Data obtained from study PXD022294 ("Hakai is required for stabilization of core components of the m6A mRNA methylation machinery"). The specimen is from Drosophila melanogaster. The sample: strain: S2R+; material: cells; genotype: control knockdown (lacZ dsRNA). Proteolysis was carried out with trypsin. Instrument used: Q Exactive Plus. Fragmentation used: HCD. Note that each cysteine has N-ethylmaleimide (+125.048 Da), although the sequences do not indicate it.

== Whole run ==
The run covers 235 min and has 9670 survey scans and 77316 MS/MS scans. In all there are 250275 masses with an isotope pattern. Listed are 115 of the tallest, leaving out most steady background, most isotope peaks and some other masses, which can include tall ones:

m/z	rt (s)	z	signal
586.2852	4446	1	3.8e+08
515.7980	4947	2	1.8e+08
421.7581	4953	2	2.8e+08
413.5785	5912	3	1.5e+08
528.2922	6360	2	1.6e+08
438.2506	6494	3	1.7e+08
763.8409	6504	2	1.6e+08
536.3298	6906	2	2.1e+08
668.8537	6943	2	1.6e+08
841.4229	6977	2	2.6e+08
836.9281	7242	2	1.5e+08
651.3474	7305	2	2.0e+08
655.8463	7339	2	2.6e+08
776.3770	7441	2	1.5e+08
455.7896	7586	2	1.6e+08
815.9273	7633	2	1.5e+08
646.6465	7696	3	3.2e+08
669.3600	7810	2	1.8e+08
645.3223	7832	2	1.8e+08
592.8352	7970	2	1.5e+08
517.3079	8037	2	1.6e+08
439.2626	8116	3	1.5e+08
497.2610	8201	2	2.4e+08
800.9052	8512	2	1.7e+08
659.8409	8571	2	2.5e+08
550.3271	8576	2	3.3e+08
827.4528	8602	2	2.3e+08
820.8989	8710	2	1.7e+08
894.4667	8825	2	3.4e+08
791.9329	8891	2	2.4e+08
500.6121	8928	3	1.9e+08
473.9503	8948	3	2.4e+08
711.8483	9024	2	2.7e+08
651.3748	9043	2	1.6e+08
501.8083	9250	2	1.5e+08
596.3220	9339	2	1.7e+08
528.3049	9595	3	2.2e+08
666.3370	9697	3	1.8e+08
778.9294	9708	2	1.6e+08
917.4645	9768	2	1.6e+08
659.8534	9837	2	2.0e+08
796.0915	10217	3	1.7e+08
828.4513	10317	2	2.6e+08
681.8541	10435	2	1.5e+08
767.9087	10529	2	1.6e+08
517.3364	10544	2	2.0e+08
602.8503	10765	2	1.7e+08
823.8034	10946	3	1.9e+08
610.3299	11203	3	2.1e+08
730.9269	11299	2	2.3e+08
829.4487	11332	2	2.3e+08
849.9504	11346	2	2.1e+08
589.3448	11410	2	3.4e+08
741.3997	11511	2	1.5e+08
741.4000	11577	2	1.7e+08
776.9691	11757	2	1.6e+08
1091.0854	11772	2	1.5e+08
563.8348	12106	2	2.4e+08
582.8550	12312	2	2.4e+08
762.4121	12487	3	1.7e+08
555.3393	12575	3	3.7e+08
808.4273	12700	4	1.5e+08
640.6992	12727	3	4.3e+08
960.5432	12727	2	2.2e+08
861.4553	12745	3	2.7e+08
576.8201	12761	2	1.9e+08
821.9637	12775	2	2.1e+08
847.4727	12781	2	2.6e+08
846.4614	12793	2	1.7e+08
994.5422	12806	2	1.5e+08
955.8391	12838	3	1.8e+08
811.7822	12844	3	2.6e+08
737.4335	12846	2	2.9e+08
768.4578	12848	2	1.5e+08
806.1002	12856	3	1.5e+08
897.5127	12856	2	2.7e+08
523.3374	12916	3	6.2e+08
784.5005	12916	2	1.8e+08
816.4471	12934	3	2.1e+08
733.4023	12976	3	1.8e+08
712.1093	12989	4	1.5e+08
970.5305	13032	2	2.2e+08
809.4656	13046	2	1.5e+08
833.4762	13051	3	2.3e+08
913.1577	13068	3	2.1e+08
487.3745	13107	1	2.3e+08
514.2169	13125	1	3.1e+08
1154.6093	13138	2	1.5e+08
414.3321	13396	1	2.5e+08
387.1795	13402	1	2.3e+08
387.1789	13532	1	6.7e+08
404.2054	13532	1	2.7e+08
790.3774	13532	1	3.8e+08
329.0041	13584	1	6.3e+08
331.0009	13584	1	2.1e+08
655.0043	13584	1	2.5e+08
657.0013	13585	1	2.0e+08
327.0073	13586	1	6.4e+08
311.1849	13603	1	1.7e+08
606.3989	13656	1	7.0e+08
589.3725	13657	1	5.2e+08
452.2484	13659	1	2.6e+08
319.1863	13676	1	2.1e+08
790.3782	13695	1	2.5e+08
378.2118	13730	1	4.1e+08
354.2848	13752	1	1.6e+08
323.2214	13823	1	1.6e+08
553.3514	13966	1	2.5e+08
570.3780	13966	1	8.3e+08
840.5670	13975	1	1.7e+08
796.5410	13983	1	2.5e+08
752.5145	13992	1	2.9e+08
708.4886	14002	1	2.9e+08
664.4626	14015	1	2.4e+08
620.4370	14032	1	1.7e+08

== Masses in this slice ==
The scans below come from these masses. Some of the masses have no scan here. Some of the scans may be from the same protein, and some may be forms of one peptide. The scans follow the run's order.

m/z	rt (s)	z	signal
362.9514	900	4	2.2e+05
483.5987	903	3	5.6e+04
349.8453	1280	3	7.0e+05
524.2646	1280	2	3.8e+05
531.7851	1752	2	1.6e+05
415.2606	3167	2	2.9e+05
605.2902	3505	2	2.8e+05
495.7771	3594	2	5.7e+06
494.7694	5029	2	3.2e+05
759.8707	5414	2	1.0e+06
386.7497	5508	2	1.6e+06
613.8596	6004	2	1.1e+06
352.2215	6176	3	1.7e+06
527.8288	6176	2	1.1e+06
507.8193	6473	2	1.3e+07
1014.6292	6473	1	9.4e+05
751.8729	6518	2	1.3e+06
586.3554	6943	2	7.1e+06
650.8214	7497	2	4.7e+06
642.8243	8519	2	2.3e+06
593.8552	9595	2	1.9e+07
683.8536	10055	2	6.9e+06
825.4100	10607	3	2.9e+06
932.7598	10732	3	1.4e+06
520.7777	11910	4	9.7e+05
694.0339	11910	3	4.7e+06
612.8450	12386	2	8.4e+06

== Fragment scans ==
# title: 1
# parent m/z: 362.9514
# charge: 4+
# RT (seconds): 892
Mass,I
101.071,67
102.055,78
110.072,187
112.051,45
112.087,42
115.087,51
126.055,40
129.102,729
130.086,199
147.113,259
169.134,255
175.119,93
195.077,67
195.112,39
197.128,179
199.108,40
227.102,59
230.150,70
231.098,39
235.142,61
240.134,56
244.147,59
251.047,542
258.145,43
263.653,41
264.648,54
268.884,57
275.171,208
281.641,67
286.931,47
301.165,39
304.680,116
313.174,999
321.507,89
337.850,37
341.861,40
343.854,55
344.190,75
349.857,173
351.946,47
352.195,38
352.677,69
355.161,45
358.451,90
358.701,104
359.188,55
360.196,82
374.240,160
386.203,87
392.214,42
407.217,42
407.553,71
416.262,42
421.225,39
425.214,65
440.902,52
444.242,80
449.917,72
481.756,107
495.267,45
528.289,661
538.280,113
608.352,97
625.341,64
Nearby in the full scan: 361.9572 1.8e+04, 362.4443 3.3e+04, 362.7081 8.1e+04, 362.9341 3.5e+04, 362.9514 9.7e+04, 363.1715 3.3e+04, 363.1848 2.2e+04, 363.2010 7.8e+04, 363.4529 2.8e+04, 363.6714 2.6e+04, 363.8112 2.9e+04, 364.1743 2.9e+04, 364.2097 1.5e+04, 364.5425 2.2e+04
First choice: TKKEPEQPHVGAK
Posterior probability: 99%
Peaks accounted for: 129.102 is y1-H2O, 147.113 is y1, 275.171 is y3, 130.086 is y1-NH3, 110.072 is H immonium, 374.240 is y4, 304.680 is y6^2, 538.280 is b9^2, 481.756 is y9^2, 358.701 is parent-H2O^4 M+1, 608.352 is y6, 358.451 is parent-H2O^4, 321.507 is y9^3, 360.196 is y7-NH3^2, 102.055 is E immonium, 449.917 is y12^3, 230.150 is b2, 101.071 is Q immonium, 235.142 is b4-H2O^2, 244.147 is b4^2, 359.188 is b9^3, 355.161 is int(PEQ), 258.145 is y3-NH3, 392.214 is b10^3, 407.217 is y11^3, 421.225 is b7^2

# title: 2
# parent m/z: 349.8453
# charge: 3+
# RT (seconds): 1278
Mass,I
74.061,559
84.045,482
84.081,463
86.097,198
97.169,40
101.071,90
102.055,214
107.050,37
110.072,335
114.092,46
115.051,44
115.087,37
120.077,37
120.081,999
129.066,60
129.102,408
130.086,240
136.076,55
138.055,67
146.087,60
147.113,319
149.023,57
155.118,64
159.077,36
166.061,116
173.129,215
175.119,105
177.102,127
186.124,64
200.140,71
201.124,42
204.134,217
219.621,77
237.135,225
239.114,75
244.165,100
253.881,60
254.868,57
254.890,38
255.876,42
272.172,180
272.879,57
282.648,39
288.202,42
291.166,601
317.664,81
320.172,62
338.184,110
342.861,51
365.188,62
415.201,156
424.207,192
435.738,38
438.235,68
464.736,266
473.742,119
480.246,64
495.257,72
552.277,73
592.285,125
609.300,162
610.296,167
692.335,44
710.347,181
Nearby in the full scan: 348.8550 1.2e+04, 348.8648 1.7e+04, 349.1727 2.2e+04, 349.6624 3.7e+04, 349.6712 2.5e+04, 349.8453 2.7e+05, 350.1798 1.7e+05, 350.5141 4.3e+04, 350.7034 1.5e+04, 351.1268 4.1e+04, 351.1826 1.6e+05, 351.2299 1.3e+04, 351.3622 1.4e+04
First choice: TVHTGGGFSGK
Posterior probability: 99%
Peaks accounted for: 120.081 is F immonium, 291.166 is y3, 74.061 is y1^2, 84.081 is K-NH3 immonium, 129.102 is y1-H2O, 110.072 is H immonium, 147.113 is y1, 464.736 is y10-H2O^2, 130.086 is y1-NH3, 237.135 is int(VH), 204.134 is y2, 173.129 is a2, 424.207 is y9^2, 710.347 is y8, 610.296 is b7, 609.300 is y7, 415.201 is y9-H2O^2, 592.285 is b7-H2O, 473.742 is y10^2, 338.184 is b3, 219.621 is y4^2, 239.114 is int(HT), 552.277 is y6, 495.257 is y5, 438.235 is y4, 186.124 is y2-H2O, 320.172 is b3-H2O, 146.087 is y3^2, 115.051 is int(GG), 692.335 is y8-H2O, 201.124 is b2, 159.077 is int(TG)

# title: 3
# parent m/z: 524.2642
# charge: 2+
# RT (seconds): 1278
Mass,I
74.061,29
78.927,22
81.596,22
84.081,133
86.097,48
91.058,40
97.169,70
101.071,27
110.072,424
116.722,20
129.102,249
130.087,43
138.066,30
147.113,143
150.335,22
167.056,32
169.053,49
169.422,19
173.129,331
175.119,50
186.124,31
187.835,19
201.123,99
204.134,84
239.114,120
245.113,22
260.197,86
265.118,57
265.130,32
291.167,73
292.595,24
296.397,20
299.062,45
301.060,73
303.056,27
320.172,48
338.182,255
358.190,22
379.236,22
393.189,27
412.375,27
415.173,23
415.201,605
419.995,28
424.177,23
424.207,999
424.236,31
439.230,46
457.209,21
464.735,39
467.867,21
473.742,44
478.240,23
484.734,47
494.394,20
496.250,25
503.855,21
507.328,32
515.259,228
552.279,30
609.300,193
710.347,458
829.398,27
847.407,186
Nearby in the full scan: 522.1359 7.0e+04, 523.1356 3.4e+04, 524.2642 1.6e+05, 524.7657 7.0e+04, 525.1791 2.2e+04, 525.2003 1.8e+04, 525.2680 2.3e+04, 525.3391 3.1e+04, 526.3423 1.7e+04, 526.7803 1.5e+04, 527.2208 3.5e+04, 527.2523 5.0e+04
Same neutral mass as scan 2, at another charge and at about the same time. Recurring here: that scan's y1, y2, y3, y6, y7, y8, y9^2 and y10^2.
First choice: TVHTGGGFSGK
Posterior probability: 99%
Peaks accounted for: 424.207 is y9^2, 415.201 is y9-H2O^2, 710.347 is y8, 110.072 is H immonium, 173.129 is a2, 338.182 is b3, 129.102 is y1-H2O, 515.259 is parent-H2O^2, 609.300 is y7, 847.407 is y9, 147.113 is y1, 84.081 is K-NH3 immonium, 239.114 is int(HT), 201.123 is b2, 204.134 is y2, 291.167 is y3, 320.172 is b3-H2O, 439.230 is b4, 473.742 is y10^2, 130.087 is y1-NH3, 464.735 is y10-H2O^2, 186.124 is y2-H2O, 552.279 is y6, 74.061 is a1, 829.398 is y9-H2O, 496.250 is b5, 478.240 is b5-H2O

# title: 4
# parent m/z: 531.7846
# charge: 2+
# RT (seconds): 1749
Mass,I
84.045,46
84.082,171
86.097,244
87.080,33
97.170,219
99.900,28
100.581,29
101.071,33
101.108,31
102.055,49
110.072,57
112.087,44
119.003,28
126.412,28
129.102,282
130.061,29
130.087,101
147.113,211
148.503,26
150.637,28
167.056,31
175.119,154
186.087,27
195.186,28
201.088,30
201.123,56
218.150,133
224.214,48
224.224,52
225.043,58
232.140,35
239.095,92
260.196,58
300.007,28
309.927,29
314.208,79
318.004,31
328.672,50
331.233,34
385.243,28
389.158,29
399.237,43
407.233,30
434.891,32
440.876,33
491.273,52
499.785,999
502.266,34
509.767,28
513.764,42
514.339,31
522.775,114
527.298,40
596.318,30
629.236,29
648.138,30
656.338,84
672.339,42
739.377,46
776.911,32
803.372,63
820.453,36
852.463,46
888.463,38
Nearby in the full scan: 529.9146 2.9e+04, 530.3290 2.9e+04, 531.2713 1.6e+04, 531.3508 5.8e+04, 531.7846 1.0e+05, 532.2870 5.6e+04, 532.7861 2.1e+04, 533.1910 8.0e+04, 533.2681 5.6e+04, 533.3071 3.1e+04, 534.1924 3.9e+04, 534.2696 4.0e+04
First choice: RLEQEM(ox)IK
Posterior probability: 99%
Peaks accounted for: 499.785 is parent-CH4SO^2, 129.102 is y1-H2O, 86.097 is L/I immonium, 147.113 is y1, 84.082 is K-NH3 immonium, 522.775 is parent-H2O^2, 130.087 is y1-NH3, 656.338 is b5, 803.372 is b6, 260.196 is y2, 328.672 is b5^2, 102.055 is E immonium, 852.463 is b7-CH4SO, 84.045 is E-H2O immonium, 739.377 is b6-CH4SO, 112.087 is R-NH3 immonium, 399.237 is b3, 527.298 is b4, 101.071 is Q immonium, 101.108 is K immonium, 407.233 is y3

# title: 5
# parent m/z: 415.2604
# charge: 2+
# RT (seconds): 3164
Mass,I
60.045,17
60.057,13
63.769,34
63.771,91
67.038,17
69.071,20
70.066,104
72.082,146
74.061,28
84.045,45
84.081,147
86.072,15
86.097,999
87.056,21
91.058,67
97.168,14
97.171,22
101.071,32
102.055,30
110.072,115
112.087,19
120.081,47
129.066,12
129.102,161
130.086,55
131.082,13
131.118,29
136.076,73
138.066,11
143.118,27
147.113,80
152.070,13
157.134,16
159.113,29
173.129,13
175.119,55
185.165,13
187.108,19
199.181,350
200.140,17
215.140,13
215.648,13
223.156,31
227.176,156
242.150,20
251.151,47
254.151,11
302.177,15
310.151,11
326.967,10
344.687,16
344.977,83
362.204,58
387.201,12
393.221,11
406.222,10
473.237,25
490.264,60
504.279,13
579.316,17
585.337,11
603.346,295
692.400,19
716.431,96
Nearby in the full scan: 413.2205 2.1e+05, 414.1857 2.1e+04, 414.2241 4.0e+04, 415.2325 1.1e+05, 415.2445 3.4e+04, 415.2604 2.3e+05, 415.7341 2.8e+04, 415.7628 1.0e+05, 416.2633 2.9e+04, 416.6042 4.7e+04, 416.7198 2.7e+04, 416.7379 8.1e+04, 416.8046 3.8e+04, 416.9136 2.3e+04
First choice: ILIQGGTK
Posterior probability: 85%
Next best: another sequence or form [15%]
Peaks accounted for: 86.097 is L/I immonium, 199.181 is a2, 603.346 is y6, 129.102 is y1-H2O, 227.176 is b2, 84.081 is K-NH3 immonium, 716.431 is y7, 147.113 is y1, 490.264 is y5, 362.204 is y4, 130.086 is y1-NH3, 84.045 is Q-NH3 immonium, 101.071 is Q immonium, 74.061 is T immonium, 473.237 is y5-NH3, 242.150 is int(IQ), 302.177 is y6^2, 585.337 is y6-H2O

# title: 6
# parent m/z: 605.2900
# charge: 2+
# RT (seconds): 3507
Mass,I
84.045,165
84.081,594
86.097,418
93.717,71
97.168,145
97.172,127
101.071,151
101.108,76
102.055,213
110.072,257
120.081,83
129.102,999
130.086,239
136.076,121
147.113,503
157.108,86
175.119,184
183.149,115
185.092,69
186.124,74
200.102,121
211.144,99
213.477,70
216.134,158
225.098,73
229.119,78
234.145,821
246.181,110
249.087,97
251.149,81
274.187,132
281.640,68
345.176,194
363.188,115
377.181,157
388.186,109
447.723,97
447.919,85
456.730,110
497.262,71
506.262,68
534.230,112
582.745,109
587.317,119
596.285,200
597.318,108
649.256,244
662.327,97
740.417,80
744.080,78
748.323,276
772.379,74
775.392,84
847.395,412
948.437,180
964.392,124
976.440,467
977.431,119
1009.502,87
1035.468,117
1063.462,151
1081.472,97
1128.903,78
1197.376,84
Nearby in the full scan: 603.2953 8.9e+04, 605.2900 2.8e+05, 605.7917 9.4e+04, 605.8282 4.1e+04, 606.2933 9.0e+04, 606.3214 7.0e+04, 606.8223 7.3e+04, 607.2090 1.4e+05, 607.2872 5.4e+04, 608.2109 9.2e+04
First choice: RFDDDVVESK
Posterior probability: 99%
Peaks accounted for: 129.102 is y1-H2O, 234.145 is y2, 84.081 is K-NH3 immonium, 147.113 is y1, 976.440 is b8, 847.395 is b7, 748.323 is b6, 649.256 is b5, 130.086 is y1-NH3, 102.055 is E immonium, 596.285 is parent-H2O^2, 345.176 is y3-H2O, 948.437 is a8, 84.045 is E-H2O immonium, 216.134 is y2-H2O, 1063.462 is b9, 1035.468 is y9-H2O, 363.188 is y3, 534.230 is b4, 120.081 is F immonium, 101.108 is K immonium

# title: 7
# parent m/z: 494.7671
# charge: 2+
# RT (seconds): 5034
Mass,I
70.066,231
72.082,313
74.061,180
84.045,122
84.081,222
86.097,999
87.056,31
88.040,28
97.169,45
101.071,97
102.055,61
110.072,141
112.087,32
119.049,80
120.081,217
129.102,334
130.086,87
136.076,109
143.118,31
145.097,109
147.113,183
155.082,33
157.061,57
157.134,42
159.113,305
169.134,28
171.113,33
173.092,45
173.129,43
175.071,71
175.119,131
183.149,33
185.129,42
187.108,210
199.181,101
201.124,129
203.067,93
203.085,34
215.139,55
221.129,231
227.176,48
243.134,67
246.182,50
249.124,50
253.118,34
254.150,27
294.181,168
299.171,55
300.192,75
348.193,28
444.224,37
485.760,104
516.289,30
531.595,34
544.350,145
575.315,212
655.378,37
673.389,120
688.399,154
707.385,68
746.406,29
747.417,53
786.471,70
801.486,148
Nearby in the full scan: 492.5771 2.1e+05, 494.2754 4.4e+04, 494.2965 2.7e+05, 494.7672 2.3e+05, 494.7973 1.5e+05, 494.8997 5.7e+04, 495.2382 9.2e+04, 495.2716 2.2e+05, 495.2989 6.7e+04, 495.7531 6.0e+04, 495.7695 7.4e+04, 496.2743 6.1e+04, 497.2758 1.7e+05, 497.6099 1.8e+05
First choice: SDLEGIQVK
Posterior probability: 99%
Peaks accounted for: 86.097 is L/I immonium, 129.102 is y1-H2O, 72.082 is V immonium, 84.081 is K-NH3 immonium, 147.113 is y1, 544.350 is y5, 84.045 is E-H2O immonium, 673.389 is y6, 485.760 is parent-H2O^2, 101.071 is Q immonium, 203.067 is b2, 130.086 is y1-NH3, 175.071 is a2, 786.471 is y7, 102.055 is E immonium, 299.171 is int(GIQ), 246.182 is y2, 655.378 is y6-H2O, 88.040 is D immonium
Apparently also in the isolation window: SVLISAGNVK (2+), giving 187.108 is b2, 300.192 is b3, 575.315 is y6, 688.399 is y7, 801.486 is y8

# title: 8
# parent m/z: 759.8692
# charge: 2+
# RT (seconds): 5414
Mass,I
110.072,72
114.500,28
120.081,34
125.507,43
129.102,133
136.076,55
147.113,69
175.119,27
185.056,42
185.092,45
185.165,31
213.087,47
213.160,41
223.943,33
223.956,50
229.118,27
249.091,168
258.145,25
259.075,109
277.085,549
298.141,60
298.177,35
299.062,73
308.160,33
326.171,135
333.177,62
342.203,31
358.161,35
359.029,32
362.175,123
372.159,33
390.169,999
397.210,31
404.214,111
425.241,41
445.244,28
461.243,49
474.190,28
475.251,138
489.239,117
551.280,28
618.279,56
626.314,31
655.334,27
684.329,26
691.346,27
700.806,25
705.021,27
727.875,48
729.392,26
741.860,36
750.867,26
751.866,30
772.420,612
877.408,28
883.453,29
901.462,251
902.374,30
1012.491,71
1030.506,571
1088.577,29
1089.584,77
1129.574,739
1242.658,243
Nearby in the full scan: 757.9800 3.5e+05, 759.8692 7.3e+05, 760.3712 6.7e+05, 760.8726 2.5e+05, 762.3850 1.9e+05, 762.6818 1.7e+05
First choice: M(ox)EIVEEPTVAAGEK
Posterior probability: 99%
Peaks accounted for: 390.169 is b3, 1129.574 is y11, 772.420 is y8, 1030.506 is y10, 277.085 is b2, 901.462 is y9, 1242.658 is y12, 249.091 is a2, 475.251 is y5, 326.171 is b3-CH4SO, 129.102 is y1-H2O, 362.175 is a3, 489.239 is b4, 404.214 is y4, 259.075 is b2-H2O, 1012.491 is y10-H2O, 147.113 is y1, 333.177 is y3, 618.279 is b5, 461.243 is a4, 727.875 is parent-CH4SO^2, 213.087 is b2-CH4SO, 213.160 is int(IV), 425.241 is b4-CH4SO, 358.161 is int(VEE), 298.177 is int(PTV), 372.159 is b3-H2O, 342.203 is int(EIV), 185.165 is int(IV-CO), 883.453 is y9-H2O, 229.118 is int(VE), 750.867 is parent-H2O^2, 258.145 is y2-H2O

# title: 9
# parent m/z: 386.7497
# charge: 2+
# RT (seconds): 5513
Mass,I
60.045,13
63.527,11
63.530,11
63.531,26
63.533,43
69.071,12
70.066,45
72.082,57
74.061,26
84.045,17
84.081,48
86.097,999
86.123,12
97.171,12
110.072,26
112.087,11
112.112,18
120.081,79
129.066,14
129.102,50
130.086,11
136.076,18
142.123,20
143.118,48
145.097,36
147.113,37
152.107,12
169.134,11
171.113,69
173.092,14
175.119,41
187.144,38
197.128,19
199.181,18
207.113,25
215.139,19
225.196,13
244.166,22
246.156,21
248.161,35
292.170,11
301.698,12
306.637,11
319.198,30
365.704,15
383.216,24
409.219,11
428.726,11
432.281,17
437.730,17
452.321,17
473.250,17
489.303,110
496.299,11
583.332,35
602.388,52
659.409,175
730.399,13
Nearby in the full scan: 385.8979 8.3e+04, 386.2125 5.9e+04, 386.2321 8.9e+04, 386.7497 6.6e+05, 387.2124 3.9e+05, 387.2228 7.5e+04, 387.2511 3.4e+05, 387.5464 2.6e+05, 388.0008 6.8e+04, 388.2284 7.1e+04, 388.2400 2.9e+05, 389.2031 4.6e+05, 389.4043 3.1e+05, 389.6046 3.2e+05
First choice: LGIGLATK
Posterior probability: 99%
Peaks accounted for: 86.097 is L/I immonium, 659.409 is y7, 489.303 is y5, 171.113 is b2, 602.388 is y6, 129.102 is y1-H2O, 84.081 is K-NH3 immonium, 143.118 is a2, 147.113 is y1, 145.097 is int(AT-CO), 248.161 is y2, 319.198 is y3, 74.061 is T immonium, 432.281 is y4, 173.092 is int(AT), 301.698 is y6^2, 130.086 is y1-NH3
Apparently also in the isolation window: LTAGSFSLHAR (3+), giving 175.119 is y1, 215.139 is b2, 246.156 is y2, 383.216 is y3, 496.299 is y4, 583.332 is y5, 730.399 is y6

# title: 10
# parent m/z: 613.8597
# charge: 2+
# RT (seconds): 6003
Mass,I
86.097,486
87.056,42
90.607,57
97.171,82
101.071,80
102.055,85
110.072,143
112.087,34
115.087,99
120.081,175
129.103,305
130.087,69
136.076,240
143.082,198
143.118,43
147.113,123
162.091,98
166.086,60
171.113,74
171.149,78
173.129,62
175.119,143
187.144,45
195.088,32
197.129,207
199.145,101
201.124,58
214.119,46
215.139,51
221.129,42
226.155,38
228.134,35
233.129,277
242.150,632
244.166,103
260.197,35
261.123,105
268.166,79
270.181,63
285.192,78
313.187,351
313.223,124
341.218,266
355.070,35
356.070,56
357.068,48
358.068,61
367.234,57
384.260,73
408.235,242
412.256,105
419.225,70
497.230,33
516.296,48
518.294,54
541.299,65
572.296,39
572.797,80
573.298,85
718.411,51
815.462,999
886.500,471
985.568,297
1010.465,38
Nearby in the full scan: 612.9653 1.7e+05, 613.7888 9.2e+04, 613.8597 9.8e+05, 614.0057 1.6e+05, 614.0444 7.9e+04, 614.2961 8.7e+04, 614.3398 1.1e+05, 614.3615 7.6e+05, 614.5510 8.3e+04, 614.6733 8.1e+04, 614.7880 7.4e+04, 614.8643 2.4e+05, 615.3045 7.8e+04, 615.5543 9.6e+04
First choice: AAVVAPSLVNSAK
Posterior probability: 99%
Peaks accounted for: 815.462 is y8, 242.150 is b3, 86.097 is L/I immonium, 886.500 is y9, 129.103 is y1-H2O, 985.568 is y10, 341.218 is b4, 408.235 is y8^2, 143.082 is b2, 313.223 is a4, 147.113 is y1, 412.256 is b5, 199.145 is int(VV), 115.087 is a2, 268.166 is int(VAP), 171.149 is int(VV-CO), 171.113 is int(AV), 384.260 is a5, 419.225 is y4, 130.087 is y1-NH3, 270.181 is int(AVV), 201.124 is y2-NH3, 367.234 is int(VVAP), 518.294 is y5, 718.411 is y7, 214.119 is int(VN), 143.118 is int(AV-CO), 87.056 is N immonium

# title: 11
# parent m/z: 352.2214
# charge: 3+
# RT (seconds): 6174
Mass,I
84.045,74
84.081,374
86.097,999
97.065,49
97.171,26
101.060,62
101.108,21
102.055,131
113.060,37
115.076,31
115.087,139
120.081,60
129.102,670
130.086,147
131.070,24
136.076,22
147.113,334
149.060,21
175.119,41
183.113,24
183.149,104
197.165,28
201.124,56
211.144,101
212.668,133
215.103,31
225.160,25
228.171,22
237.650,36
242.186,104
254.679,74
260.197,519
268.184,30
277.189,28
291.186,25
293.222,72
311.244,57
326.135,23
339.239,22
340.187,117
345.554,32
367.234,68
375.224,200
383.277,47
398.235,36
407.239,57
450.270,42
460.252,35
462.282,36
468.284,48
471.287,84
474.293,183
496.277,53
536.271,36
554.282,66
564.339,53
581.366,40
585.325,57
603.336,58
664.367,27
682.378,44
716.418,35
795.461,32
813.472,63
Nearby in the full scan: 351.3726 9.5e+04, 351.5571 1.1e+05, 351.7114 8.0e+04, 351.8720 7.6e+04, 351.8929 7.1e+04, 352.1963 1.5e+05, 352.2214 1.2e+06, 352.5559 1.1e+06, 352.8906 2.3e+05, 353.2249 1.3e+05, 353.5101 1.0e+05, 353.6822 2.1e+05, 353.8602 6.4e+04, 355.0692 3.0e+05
First choice: LKPLEVDLK
Posterior probability: 99%
Peaks accounted for: 86.097 is L/I immonium, 129.102 is y1-H2O, 260.197 is y2, 84.081 is K-NH3 immonium, 147.113 is y1, 375.224 is y3, 474.293 is y4, 130.086 is y1-NH3, 102.055 is E immonium, 340.187 is int(PLE), 183.149 is int(PL-CO), 242.186 is b2, 211.144 is int(PL), 471.287 is y8^2, 84.045 is E-H2O immonium, 554.282 is int(PLEVD), 813.472 is y7, 603.336 is y5, 407.239 is y7^2, 585.325 is y5-H2O, 311.244 is a3, 564.339 is b5-NH3, 468.284 is int(KPLE), 581.366 is b5, 398.235 is b7^2, 237.650 is y4^2, 462.282 is y8-H2O^2, 716.418 is y6, 795.461 is b7, 215.103 is int(VD), 225.160 is b2-NH3, 291.186 is b5^2, 339.239 is b3, 101.108 is K immonium

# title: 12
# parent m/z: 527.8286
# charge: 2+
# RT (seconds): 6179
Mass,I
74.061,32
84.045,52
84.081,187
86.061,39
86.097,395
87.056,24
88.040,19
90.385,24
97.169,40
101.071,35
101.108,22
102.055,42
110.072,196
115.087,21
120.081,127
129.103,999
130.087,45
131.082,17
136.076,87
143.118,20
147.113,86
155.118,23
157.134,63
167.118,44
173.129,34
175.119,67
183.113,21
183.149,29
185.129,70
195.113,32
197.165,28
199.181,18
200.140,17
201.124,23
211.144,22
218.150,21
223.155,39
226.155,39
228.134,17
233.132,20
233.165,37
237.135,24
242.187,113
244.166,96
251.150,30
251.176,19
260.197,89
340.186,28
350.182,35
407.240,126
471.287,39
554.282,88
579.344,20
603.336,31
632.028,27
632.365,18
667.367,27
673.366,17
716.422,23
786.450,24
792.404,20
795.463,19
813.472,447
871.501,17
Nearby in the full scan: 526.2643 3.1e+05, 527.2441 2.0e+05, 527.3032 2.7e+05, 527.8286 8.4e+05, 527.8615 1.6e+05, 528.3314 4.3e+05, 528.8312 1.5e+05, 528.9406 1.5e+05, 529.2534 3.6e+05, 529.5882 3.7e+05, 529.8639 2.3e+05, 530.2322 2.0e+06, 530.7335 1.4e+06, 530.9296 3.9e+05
Same neutral mass as scan 11, at another charge and at about the same time. Recurring here: scan 11's b7, y1, y2, y5, y6, y7, y7^2 and y8^2.
First choice: LKPLEVDLK
Posterior probability: 99%
Peaks accounted for: 129.103 is y1-H2O, 813.472 is y7, 86.097 is L/I immonium, 84.081 is K-NH3 immonium, 407.240 is y7^2, 242.187 is b2, 260.197 is y2, 554.282 is int(PLEVD), 147.113 is y1, 84.045 is E-H2O immonium, 130.087 is y1-NH3, 102.055 is E immonium, 471.287 is y8^2, 603.336 is y5, 340.186 is int(PLE), 667.367 is int(PLEVDL), 716.422 is y6, 101.108 is K immonium, 218.150 is b4-NH3^2, 795.463 is b7, 88.040 is D immonium

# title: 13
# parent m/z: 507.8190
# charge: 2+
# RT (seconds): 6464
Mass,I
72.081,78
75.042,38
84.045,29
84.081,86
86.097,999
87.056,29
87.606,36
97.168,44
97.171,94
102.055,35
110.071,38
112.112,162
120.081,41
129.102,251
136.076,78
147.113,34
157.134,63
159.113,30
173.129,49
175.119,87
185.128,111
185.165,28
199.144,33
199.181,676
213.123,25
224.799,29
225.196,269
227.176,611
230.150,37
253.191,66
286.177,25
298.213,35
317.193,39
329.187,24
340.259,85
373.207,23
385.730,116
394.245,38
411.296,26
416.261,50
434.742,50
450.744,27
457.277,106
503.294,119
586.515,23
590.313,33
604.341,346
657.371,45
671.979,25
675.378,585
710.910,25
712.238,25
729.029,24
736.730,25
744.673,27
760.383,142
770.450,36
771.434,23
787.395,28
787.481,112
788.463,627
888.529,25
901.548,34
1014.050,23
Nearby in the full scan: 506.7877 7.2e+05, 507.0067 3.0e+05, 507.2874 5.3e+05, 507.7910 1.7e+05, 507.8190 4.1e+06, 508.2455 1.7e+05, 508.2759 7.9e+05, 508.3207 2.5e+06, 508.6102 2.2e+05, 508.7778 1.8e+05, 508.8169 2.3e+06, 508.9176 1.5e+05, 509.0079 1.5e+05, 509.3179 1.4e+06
First choice: LLIATSVAAR
Posterior probability: 99%
Peaks accounted for: 86.097 is L/I immonium, 199.181 is a2, 788.463 is y8, 227.176 is b2, 675.378 is y7, 604.341 is y6, 503.294 is y5, 385.730 is y8-H2O^2, 185.128 is int(IA), 175.119 is y1, 340.259 is b3, 72.081 is V immonium, 157.134 is int(IA-CO), 416.261 is y4, 657.371 is y7-H2O, 317.193 is y3, 770.450 is y8-H2O, 298.213 is int(LIA), 901.548 is y9, 411.296 is b4, 286.177 is int(IAT), 329.187 is y7-H2O^2, 373.207 is int(IATS), 771.434 is y8-NH3

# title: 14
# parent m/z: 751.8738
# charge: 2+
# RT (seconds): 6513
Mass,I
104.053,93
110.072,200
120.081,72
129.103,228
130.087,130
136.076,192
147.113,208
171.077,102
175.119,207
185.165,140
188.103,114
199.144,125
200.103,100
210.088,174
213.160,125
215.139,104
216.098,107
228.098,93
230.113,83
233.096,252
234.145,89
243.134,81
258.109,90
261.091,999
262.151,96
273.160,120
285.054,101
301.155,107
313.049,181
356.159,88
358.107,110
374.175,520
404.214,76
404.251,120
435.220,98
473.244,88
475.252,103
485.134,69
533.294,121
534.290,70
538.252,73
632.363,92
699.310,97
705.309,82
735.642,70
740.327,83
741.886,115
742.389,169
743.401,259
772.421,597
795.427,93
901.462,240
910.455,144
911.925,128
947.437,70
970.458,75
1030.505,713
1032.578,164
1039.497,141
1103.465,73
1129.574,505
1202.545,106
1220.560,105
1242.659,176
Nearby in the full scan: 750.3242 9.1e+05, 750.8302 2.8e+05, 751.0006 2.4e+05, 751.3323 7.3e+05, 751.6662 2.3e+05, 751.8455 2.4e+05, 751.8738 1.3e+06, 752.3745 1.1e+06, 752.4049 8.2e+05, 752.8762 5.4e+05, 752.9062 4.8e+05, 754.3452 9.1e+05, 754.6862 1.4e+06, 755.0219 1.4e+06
Against scan 8, this peptide measures about 15.99 Da lighter. The peaks in common include that scan's y1, y4, y5, y8, y9, y10, y11 and y12. Moved by the same mass: that scan's b2 to 261.091, b3 to 374.175, b4 to 473.244.
First choice: MEIVEEPTVAAGEK
Posterior probability: 99%
Peaks accounted for: 261.091 is b2, 1030.505 is y10, 772.421 is y8, 374.175 is b3, 1129.574 is y11, 233.096 is a2, 901.462 is y9, 129.103 is y1-H2O, 147.113 is y1, 1242.659 is y12, 185.165 is int(IV-CO), 130.087 is y1-NH3, 213.160 is int(IV), 215.139 is int(EI-CO), 475.252 is y5, 200.103 is int(AAG), 104.053 is M immonium, 258.109 is int(AGE), 473.244 is b4, 243.134 is int(EI), 404.214 is y4

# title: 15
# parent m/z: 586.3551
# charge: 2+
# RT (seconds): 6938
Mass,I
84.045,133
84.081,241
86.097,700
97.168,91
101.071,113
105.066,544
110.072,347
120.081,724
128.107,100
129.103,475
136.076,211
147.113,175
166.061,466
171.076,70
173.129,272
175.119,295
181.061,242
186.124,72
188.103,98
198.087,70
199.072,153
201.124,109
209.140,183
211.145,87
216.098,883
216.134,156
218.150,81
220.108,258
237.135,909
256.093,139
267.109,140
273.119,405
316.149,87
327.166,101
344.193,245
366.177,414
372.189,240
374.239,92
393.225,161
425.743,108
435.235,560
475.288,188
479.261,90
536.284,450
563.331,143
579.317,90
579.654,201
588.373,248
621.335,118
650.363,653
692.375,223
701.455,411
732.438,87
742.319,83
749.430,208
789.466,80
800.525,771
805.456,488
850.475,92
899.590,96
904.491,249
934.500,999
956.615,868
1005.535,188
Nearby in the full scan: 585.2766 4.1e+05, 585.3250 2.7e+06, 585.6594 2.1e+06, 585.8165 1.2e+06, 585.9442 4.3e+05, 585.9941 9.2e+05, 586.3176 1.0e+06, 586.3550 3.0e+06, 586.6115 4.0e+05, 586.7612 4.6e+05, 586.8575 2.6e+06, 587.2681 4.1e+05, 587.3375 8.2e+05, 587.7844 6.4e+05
First choice: SQGVVILTGVAK
Posterior probability: 99%
Peaks accounted for: 216.098 is b2, 956.615 is y10, 800.525 is y8, 86.097 is L/I immonium, 129.103 is y1-H2O, 701.455 is y7, 273.119 is b3, 588.373 is y6, 344.193 is a4, 84.081 is K-NH3 immonium, 372.189 is b4, 475.288 is y5, 147.113 is y1, 199.072 is b2-NH3, 256.093 is b3-NH3, 84.045 is Q-NH3 immonium, 101.071 is Q immonium, 201.124 is y2-NH3, 188.103 is a2, 899.590 is y9, 374.239 is y4, 218.150 is y2, 198.087 is b2-H2O

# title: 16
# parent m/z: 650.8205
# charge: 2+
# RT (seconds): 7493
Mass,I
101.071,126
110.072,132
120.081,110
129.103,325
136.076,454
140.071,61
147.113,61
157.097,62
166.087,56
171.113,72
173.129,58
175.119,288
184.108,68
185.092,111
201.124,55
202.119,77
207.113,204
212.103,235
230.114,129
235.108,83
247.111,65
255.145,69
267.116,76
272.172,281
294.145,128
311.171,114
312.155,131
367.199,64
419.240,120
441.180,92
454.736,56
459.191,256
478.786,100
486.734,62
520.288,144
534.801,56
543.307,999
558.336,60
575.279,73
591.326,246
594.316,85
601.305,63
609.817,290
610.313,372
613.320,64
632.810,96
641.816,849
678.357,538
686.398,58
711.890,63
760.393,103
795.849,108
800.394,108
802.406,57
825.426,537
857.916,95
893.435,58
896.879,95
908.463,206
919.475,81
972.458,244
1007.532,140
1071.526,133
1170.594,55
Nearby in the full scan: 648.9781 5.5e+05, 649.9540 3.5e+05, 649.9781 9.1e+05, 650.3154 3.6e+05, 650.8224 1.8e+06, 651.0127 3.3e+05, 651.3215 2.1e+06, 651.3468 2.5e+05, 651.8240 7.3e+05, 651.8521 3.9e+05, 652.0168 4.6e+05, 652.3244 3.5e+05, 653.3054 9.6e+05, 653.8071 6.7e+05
First choice: QTVM(ox)FSATFPR
Posterior probability: 99%
Peaks accounted for: 641.816 is parent-H2O^2, 678.357 is y6, 825.426 is y7, 175.119 is y1, 272.172 is y2, 459.191 is b4-NH3, 591.326 is y5, 972.458 is y8, 212.103 is b2-H2O, 908.463 is y8-CH4SO, 207.113 is int(FS-CO), 520.288 is y4, 1007.532 is y9-CH4SO, 1071.526 is y9, 312.155 is b3-NH3, 230.114 is b2, 101.071 is a1, 419.240 is y3, 311.171 is b3-H2O, 120.081 is F immonium, 235.108 is int(FS), 202.119 is a2, 255.145 is y2-NH3, 247.111 is int(VM(ox)), 486.734 is y8^2, 173.129 is int(TV-CO), 454.736 is y8-CH4SO^2, 201.124 is int(TV)

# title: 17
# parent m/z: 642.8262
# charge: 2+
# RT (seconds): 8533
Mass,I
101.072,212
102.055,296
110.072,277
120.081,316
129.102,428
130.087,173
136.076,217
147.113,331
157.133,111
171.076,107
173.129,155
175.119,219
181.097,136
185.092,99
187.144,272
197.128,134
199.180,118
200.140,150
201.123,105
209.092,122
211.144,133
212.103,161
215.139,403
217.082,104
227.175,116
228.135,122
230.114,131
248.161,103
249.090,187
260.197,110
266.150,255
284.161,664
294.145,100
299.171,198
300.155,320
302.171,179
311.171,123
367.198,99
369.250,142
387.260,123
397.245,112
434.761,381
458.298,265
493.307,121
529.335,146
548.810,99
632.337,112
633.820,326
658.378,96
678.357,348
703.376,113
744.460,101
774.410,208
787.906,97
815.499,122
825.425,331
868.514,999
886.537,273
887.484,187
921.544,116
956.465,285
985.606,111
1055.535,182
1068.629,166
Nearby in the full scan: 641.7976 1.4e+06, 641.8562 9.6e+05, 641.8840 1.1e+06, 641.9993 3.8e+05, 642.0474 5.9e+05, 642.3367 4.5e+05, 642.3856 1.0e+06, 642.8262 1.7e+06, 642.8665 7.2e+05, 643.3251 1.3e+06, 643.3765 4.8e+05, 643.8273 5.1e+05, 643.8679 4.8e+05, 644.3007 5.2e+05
Relative to scan 16, this peptide measures about 15.99 Da lighter. Shared peaks include that scan's b2, y1, y6 and y7. Moved by the same mass: scan 16's y8 to 956.465, y9 to 1055.535.
First choice: QTVMFSATFPR
Posterior probability: 99%
Peaks accounted for: 678.357 is y6, 825.425 is y7, 633.820 is parent-H2O^2, 120.081 is F immonium, 956.465 is y8, 175.119 is y1, 101.072 is a1, 1055.535 is y9, 212.103 is b2-H2O, 230.114 is b2, 311.171 is b3-H2O
Apparently also in the isolation window: ADLVAAIKENLK (2+), giving 147.113 is y1, 260.197 is y2, 300.155 is b3, 744.460 is y6, 815.499 is y7, 886.537 is y8, 985.606 is y9

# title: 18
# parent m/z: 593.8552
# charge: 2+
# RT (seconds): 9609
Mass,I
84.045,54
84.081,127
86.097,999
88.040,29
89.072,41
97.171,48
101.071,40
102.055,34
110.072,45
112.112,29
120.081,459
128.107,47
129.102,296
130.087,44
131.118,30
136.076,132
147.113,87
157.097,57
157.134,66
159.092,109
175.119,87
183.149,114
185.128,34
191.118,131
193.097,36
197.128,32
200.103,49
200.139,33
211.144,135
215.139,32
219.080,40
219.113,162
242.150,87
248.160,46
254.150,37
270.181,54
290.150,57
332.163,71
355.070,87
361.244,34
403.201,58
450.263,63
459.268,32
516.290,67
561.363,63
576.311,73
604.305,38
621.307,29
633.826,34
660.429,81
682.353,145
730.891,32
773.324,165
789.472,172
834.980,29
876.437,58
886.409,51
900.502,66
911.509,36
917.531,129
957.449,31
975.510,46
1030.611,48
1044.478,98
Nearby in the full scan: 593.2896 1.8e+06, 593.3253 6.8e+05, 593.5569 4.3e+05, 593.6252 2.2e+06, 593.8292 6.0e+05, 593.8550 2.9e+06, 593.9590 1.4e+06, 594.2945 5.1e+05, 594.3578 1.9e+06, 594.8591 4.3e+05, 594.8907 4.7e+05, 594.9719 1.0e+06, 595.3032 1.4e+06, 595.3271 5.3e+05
First choice: GVIQEVSLLTK
Posterior probability: 99%
Peaks accounted for: 86.097 is L/I immonium, 129.102 is a2, 789.472 is y7, 917.531 is y8, 84.081 is K-NH3 immonium, 147.113 is y1, 660.429 is y6, 900.502 is y8-NH3, 450.263 is y8-H2O^2, 561.363 is y5, 157.097 is b2, 270.181 is b3, 84.045 is E-H2O immonium, 1030.611 is y9, 248.160 is y2, 130.087 is y1-NH3, 101.071 is Q immonium, 102.055 is E immonium, 361.244 is y3, 459.268 is y8^2

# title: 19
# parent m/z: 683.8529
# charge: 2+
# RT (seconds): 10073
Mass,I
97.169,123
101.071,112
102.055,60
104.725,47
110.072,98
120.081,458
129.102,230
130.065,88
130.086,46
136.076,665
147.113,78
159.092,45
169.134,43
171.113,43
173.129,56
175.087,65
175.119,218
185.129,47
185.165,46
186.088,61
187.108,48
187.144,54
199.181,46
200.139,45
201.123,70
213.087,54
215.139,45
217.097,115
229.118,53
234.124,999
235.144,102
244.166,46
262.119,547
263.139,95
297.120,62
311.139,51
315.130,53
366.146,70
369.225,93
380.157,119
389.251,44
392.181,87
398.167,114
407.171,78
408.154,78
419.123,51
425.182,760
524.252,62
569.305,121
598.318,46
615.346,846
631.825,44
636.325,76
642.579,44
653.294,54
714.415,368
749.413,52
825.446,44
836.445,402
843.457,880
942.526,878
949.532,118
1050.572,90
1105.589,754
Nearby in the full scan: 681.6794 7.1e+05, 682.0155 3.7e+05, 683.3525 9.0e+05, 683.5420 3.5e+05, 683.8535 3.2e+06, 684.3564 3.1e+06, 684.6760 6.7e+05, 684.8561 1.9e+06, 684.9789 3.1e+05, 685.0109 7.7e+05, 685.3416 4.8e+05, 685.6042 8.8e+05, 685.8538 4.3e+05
First choice: NFYVEVPELTR
Posterior probability: 99%
Peaks accounted for: 234.124 is a2, 843.457 is y7, 942.526 is y8, 615.346 is y5, 425.182 is b3, 1105.589 is y9, 136.076 is Y immonium, 262.119 is b2, 120.081 is F immonium, 714.415 is y6, 175.119 is y1, 235.144 is int(YV-CO), 263.139 is int(YV), 392.181 is int(YVE), 407.171 is b3-H2O, 408.154 is b3-NH3, 201.123 is int(VE-CO), 524.252 is b4, 102.055 is E immonium, 653.294 is b5, 187.144 is int(LT-CO), 229.118 is int(VE), 311.139 is int(FY), 598.318 is y5-NH3, 215.139 is int(LT), 825.446 is y7-H2O, 389.251 is y3

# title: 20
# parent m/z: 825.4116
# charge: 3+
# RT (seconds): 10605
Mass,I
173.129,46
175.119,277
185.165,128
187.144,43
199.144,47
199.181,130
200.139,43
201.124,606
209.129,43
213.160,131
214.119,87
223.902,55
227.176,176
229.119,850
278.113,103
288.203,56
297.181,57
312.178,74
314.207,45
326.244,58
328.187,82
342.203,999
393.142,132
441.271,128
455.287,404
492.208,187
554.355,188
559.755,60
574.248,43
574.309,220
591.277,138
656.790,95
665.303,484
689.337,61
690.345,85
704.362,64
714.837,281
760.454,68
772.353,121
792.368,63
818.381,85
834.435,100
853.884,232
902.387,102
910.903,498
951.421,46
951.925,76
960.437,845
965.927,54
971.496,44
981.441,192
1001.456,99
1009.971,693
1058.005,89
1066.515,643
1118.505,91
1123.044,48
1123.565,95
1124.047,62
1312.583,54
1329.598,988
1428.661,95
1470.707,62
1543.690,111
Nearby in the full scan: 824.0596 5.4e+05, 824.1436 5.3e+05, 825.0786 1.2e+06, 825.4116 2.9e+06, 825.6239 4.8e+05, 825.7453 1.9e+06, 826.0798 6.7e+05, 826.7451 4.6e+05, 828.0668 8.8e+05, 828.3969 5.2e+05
First choice: DLILVVNYDVPNHYEDYVHR selected as M+1
Posterior probability: 99%
Peaks accounted for: 342.203 is b3, 1329.598 is y10, 229.119 is b2, 960.437 is y15^2, 1009.971 is y16^2, 1066.515 is y17^2, 201.124 is a2, 910.903 is y14^2, 665.303 is y10^2, 455.287 is b4, 714.837 is y11^2, 175.119 is y1, 853.884 is y13^2, 574.309 is y4, 981.441 is y7, 554.355 is b5, 492.208 is int(VNYD), 227.176 is int(LI), 393.142 is int(NYD), 213.160 is int(LV), 199.181 is int(LI-CO), 185.165 is int(LV-CO), 772.353 is y12^2, 1543.690 is y12, 278.113 is int(NY), 902.387 is y14-NH3^2, 1001.456 is y16-NH3^2, 1428.661 is y11, 656.790 is y10-NH3^2, 1118.505 is y8, 1058.005 is y17-NH3^2, 214.119 is int(VN), 818.381 is y6, 690.345 is y5 M+1, 951.925 is y15-NH3^2, 312.178 is y2, 689.337 is y5, 559.755 is y8^2, 326.244 is int(ILV), 1312.583 is y10-NH3, 199.144 is int(VV), 314.207 is a3

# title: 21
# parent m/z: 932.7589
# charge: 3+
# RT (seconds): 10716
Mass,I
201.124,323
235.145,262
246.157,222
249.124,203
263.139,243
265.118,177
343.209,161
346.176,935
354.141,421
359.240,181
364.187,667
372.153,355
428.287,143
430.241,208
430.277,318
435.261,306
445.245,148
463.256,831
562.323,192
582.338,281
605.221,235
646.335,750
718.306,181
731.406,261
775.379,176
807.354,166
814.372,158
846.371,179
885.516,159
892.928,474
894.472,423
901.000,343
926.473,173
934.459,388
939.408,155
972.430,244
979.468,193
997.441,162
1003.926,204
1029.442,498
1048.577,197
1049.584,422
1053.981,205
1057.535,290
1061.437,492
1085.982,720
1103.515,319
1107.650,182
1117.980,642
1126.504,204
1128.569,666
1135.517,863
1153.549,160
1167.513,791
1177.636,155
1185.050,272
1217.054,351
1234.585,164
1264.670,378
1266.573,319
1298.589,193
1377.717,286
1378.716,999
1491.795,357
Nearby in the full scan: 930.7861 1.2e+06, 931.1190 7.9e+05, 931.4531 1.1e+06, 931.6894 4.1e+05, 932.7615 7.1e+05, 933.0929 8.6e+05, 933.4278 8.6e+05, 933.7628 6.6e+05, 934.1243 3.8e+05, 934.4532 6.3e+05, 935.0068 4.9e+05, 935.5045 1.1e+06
First choice: VTYVVLDEADRMFDM(diox)GFEPQVM(ox)R
Posterior probability: 70%
Next best: VTYVVLDEADRM(diox)FDMGFEPQVM(ox)R [20%]
The fragments leave the site open.
Fragments explained for the first candidate: 346.176 is b3-H2O, 1135.517 is y19-CH4SO^2, 463.256 is b4, 1167.513 is y19^2, 646.335 is y5, 1085.982 is y18-CH4SO^2, 364.187 is b3, 1117.980 is y18^2, 1029.442 is y17-CH4SO^2, 1061.437 is y17^2, 1217.054 is y20^2, 201.124 is b2, 435.261 is a4, 582.338 is y5-CH4SO, 1185.050 is y20-CH4SO^2, 1003.926 is y16^2, 979.468 is y8, 1298.589 is y21^2, 562.323 is b5, 846.371 is y13^2, 775.379 is y6, 814.372 is y13-CH4SO^2, 939.408 is y15^2, 445.245 is b4-H2O

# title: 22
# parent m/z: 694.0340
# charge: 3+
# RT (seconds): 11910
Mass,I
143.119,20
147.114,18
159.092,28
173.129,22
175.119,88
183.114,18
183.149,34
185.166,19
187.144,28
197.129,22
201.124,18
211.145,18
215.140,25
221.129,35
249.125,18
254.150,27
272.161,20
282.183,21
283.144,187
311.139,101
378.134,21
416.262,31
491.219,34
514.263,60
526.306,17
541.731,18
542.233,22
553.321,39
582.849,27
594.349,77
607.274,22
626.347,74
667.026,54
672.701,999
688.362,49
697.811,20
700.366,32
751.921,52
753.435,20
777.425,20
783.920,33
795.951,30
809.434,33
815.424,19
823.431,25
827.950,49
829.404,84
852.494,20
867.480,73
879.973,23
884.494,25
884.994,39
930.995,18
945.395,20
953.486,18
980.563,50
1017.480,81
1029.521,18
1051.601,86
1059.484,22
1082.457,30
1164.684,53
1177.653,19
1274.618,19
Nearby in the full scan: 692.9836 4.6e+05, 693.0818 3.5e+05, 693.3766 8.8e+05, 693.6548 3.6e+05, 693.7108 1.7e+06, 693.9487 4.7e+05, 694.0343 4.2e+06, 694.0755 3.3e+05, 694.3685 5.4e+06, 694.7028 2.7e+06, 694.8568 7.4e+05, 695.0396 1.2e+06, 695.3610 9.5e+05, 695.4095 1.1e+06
First choice: RLEDLSDSIVRDFVLM(ox)R
Posterior probability: 90%
Peaks accounted for: 672.701 is parent-CH4SO^3, 175.119 is y1, 829.404 is b7, 594.349 is y10-CH4SO^2, 626.347 is y10^2, 514.263 is b4, 751.921 is y13-CH4SO^2, 688.362 is parent-NH3^3, 783.920 is y13^2, 700.366 is b12^2, 823.431 is b14^2, 879.973 is b15^2, 953.486 is b16^2, 249.125 is b4-NH3^2, 1029.521 is b9

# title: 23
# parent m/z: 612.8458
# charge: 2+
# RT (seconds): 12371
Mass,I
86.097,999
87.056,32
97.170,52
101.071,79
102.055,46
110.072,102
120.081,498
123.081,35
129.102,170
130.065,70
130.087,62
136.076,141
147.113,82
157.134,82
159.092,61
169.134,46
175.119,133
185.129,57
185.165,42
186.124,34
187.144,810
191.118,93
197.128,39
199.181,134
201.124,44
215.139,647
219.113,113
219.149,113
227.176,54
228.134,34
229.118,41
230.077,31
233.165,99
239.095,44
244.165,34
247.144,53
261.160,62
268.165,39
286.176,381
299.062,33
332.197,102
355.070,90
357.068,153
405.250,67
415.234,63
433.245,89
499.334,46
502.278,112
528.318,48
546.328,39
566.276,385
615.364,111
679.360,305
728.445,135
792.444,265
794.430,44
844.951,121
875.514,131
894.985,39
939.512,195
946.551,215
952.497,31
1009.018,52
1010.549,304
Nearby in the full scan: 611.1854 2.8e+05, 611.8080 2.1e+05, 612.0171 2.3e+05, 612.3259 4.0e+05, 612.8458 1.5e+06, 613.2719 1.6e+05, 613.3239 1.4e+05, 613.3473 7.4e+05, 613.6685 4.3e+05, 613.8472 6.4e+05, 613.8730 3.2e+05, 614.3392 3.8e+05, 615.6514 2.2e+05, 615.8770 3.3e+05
First choice: TLAFILPM(ox)FR
Posterior probability: 99%
Peaks accounted for: 86.097 is L/I immonium, 187.144 is a2, 215.139 is b2, 120.081 is F immonium, 566.276 is y4, 286.176 is b3, 679.360 is y5, 1010.549 is y8, 792.444 is y6, 946.551 is y8-CH4SO, 939.512 is y7, 728.445 is y6-CH4SO, 199.181 is int(IL-CO), 175.119 is y1, 875.514 is y7-CH4SO, 219.113 is int(AF), 502.278 is y4-CH4SO, 615.364 is y5-CH4SO, 332.197 is int(LAF), 233.165 is int(FI-CO), 191.118 is int(AF-CO), 433.245 is b4, 157.134 is int(LA-CO), 405.250 is a4, 415.234 is b4-H2O, 261.160 is int(FI), 185.129 is int(LA), 227.176 is int(IL), 528.318 is b5-H2O, 268.165 is b3-H2O, 197.128 is b2-H2O, 546.328 is b5

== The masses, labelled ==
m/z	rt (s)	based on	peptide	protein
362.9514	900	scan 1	TKKEPEQPHVGAK	Prp5
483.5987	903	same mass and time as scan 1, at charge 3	TKKEPEQPHVGAK	Prp5
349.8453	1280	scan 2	TVHTGGGFSGK	Prp5
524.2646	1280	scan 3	TVHTGGGFSGK	Prp5
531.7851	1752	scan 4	RLEQEM(ox)IK	Prp5
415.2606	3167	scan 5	ILIQGGTK	Dlat
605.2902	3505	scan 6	RFDDDVVESK	Prp5
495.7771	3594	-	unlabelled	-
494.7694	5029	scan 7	SDLEGIQVK	Prp5
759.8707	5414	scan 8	M(ox)EIVEEPTVAAGEK	Prp5
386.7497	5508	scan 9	LGIGLATK	Prp5
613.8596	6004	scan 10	AAVVAPSLVNSAK	Prp5
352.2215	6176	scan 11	LKPLEVDLK	bai
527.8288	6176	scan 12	LKPLEVDLK	bai
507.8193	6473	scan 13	LLIATSVAAR	Prp5
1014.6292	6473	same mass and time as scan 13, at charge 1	LLIATSVAAR	Prp5
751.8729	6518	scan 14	MEIVEEPTVAAGEK	Prp5
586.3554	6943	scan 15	SQGVVILTGVAK	Prp5
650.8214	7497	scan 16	QTVM(ox)FSATFPR	Prp5
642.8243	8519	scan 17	QTVMFSATFPR	Prp5
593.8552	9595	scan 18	GVIQEVSLLTK	bai
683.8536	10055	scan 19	NFYVEVPELTR	Prp5
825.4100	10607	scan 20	DLILVVNYDVPNHYEDYVHR selected as M+1	Prp5
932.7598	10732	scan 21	VTYVVLDEADRMFDM(diox)GFEPQVM(ox)R (site uncertain)	Prp5
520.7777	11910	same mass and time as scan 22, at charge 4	RLEDLSDSIVRDFVLM(ox)R	bai
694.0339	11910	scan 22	RLEDLSDSIVRDFVLM(ox)R	bai
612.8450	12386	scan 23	TLAFILPM(ox)FR	Prp5

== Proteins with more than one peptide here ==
- Scans 1, 2, 3, 4, 6, 7, 8, 9, 10, 13, 14, 15, 16, 17, 19, 20, 21 and 23: 15 peptides of Probable ATP-dependent RNA helicase DDX46 (Prp5, Q9VXW2). These scans cover residues 189-196, 214-226, 267-276, 292-299, 328-354, 400-411, 472-482, 493-501, 561-570, 661-683, 693-703, 810-819, 825-844 and 904-914 of its 1224 residues.
- Scans 11, 12, 18 and 22: 3 peptides of Transmembrane emp24 domain-containing protein bai (bai, Q8SXY6). These scans cover residues 104-114 and 131-156 of its 206 residues.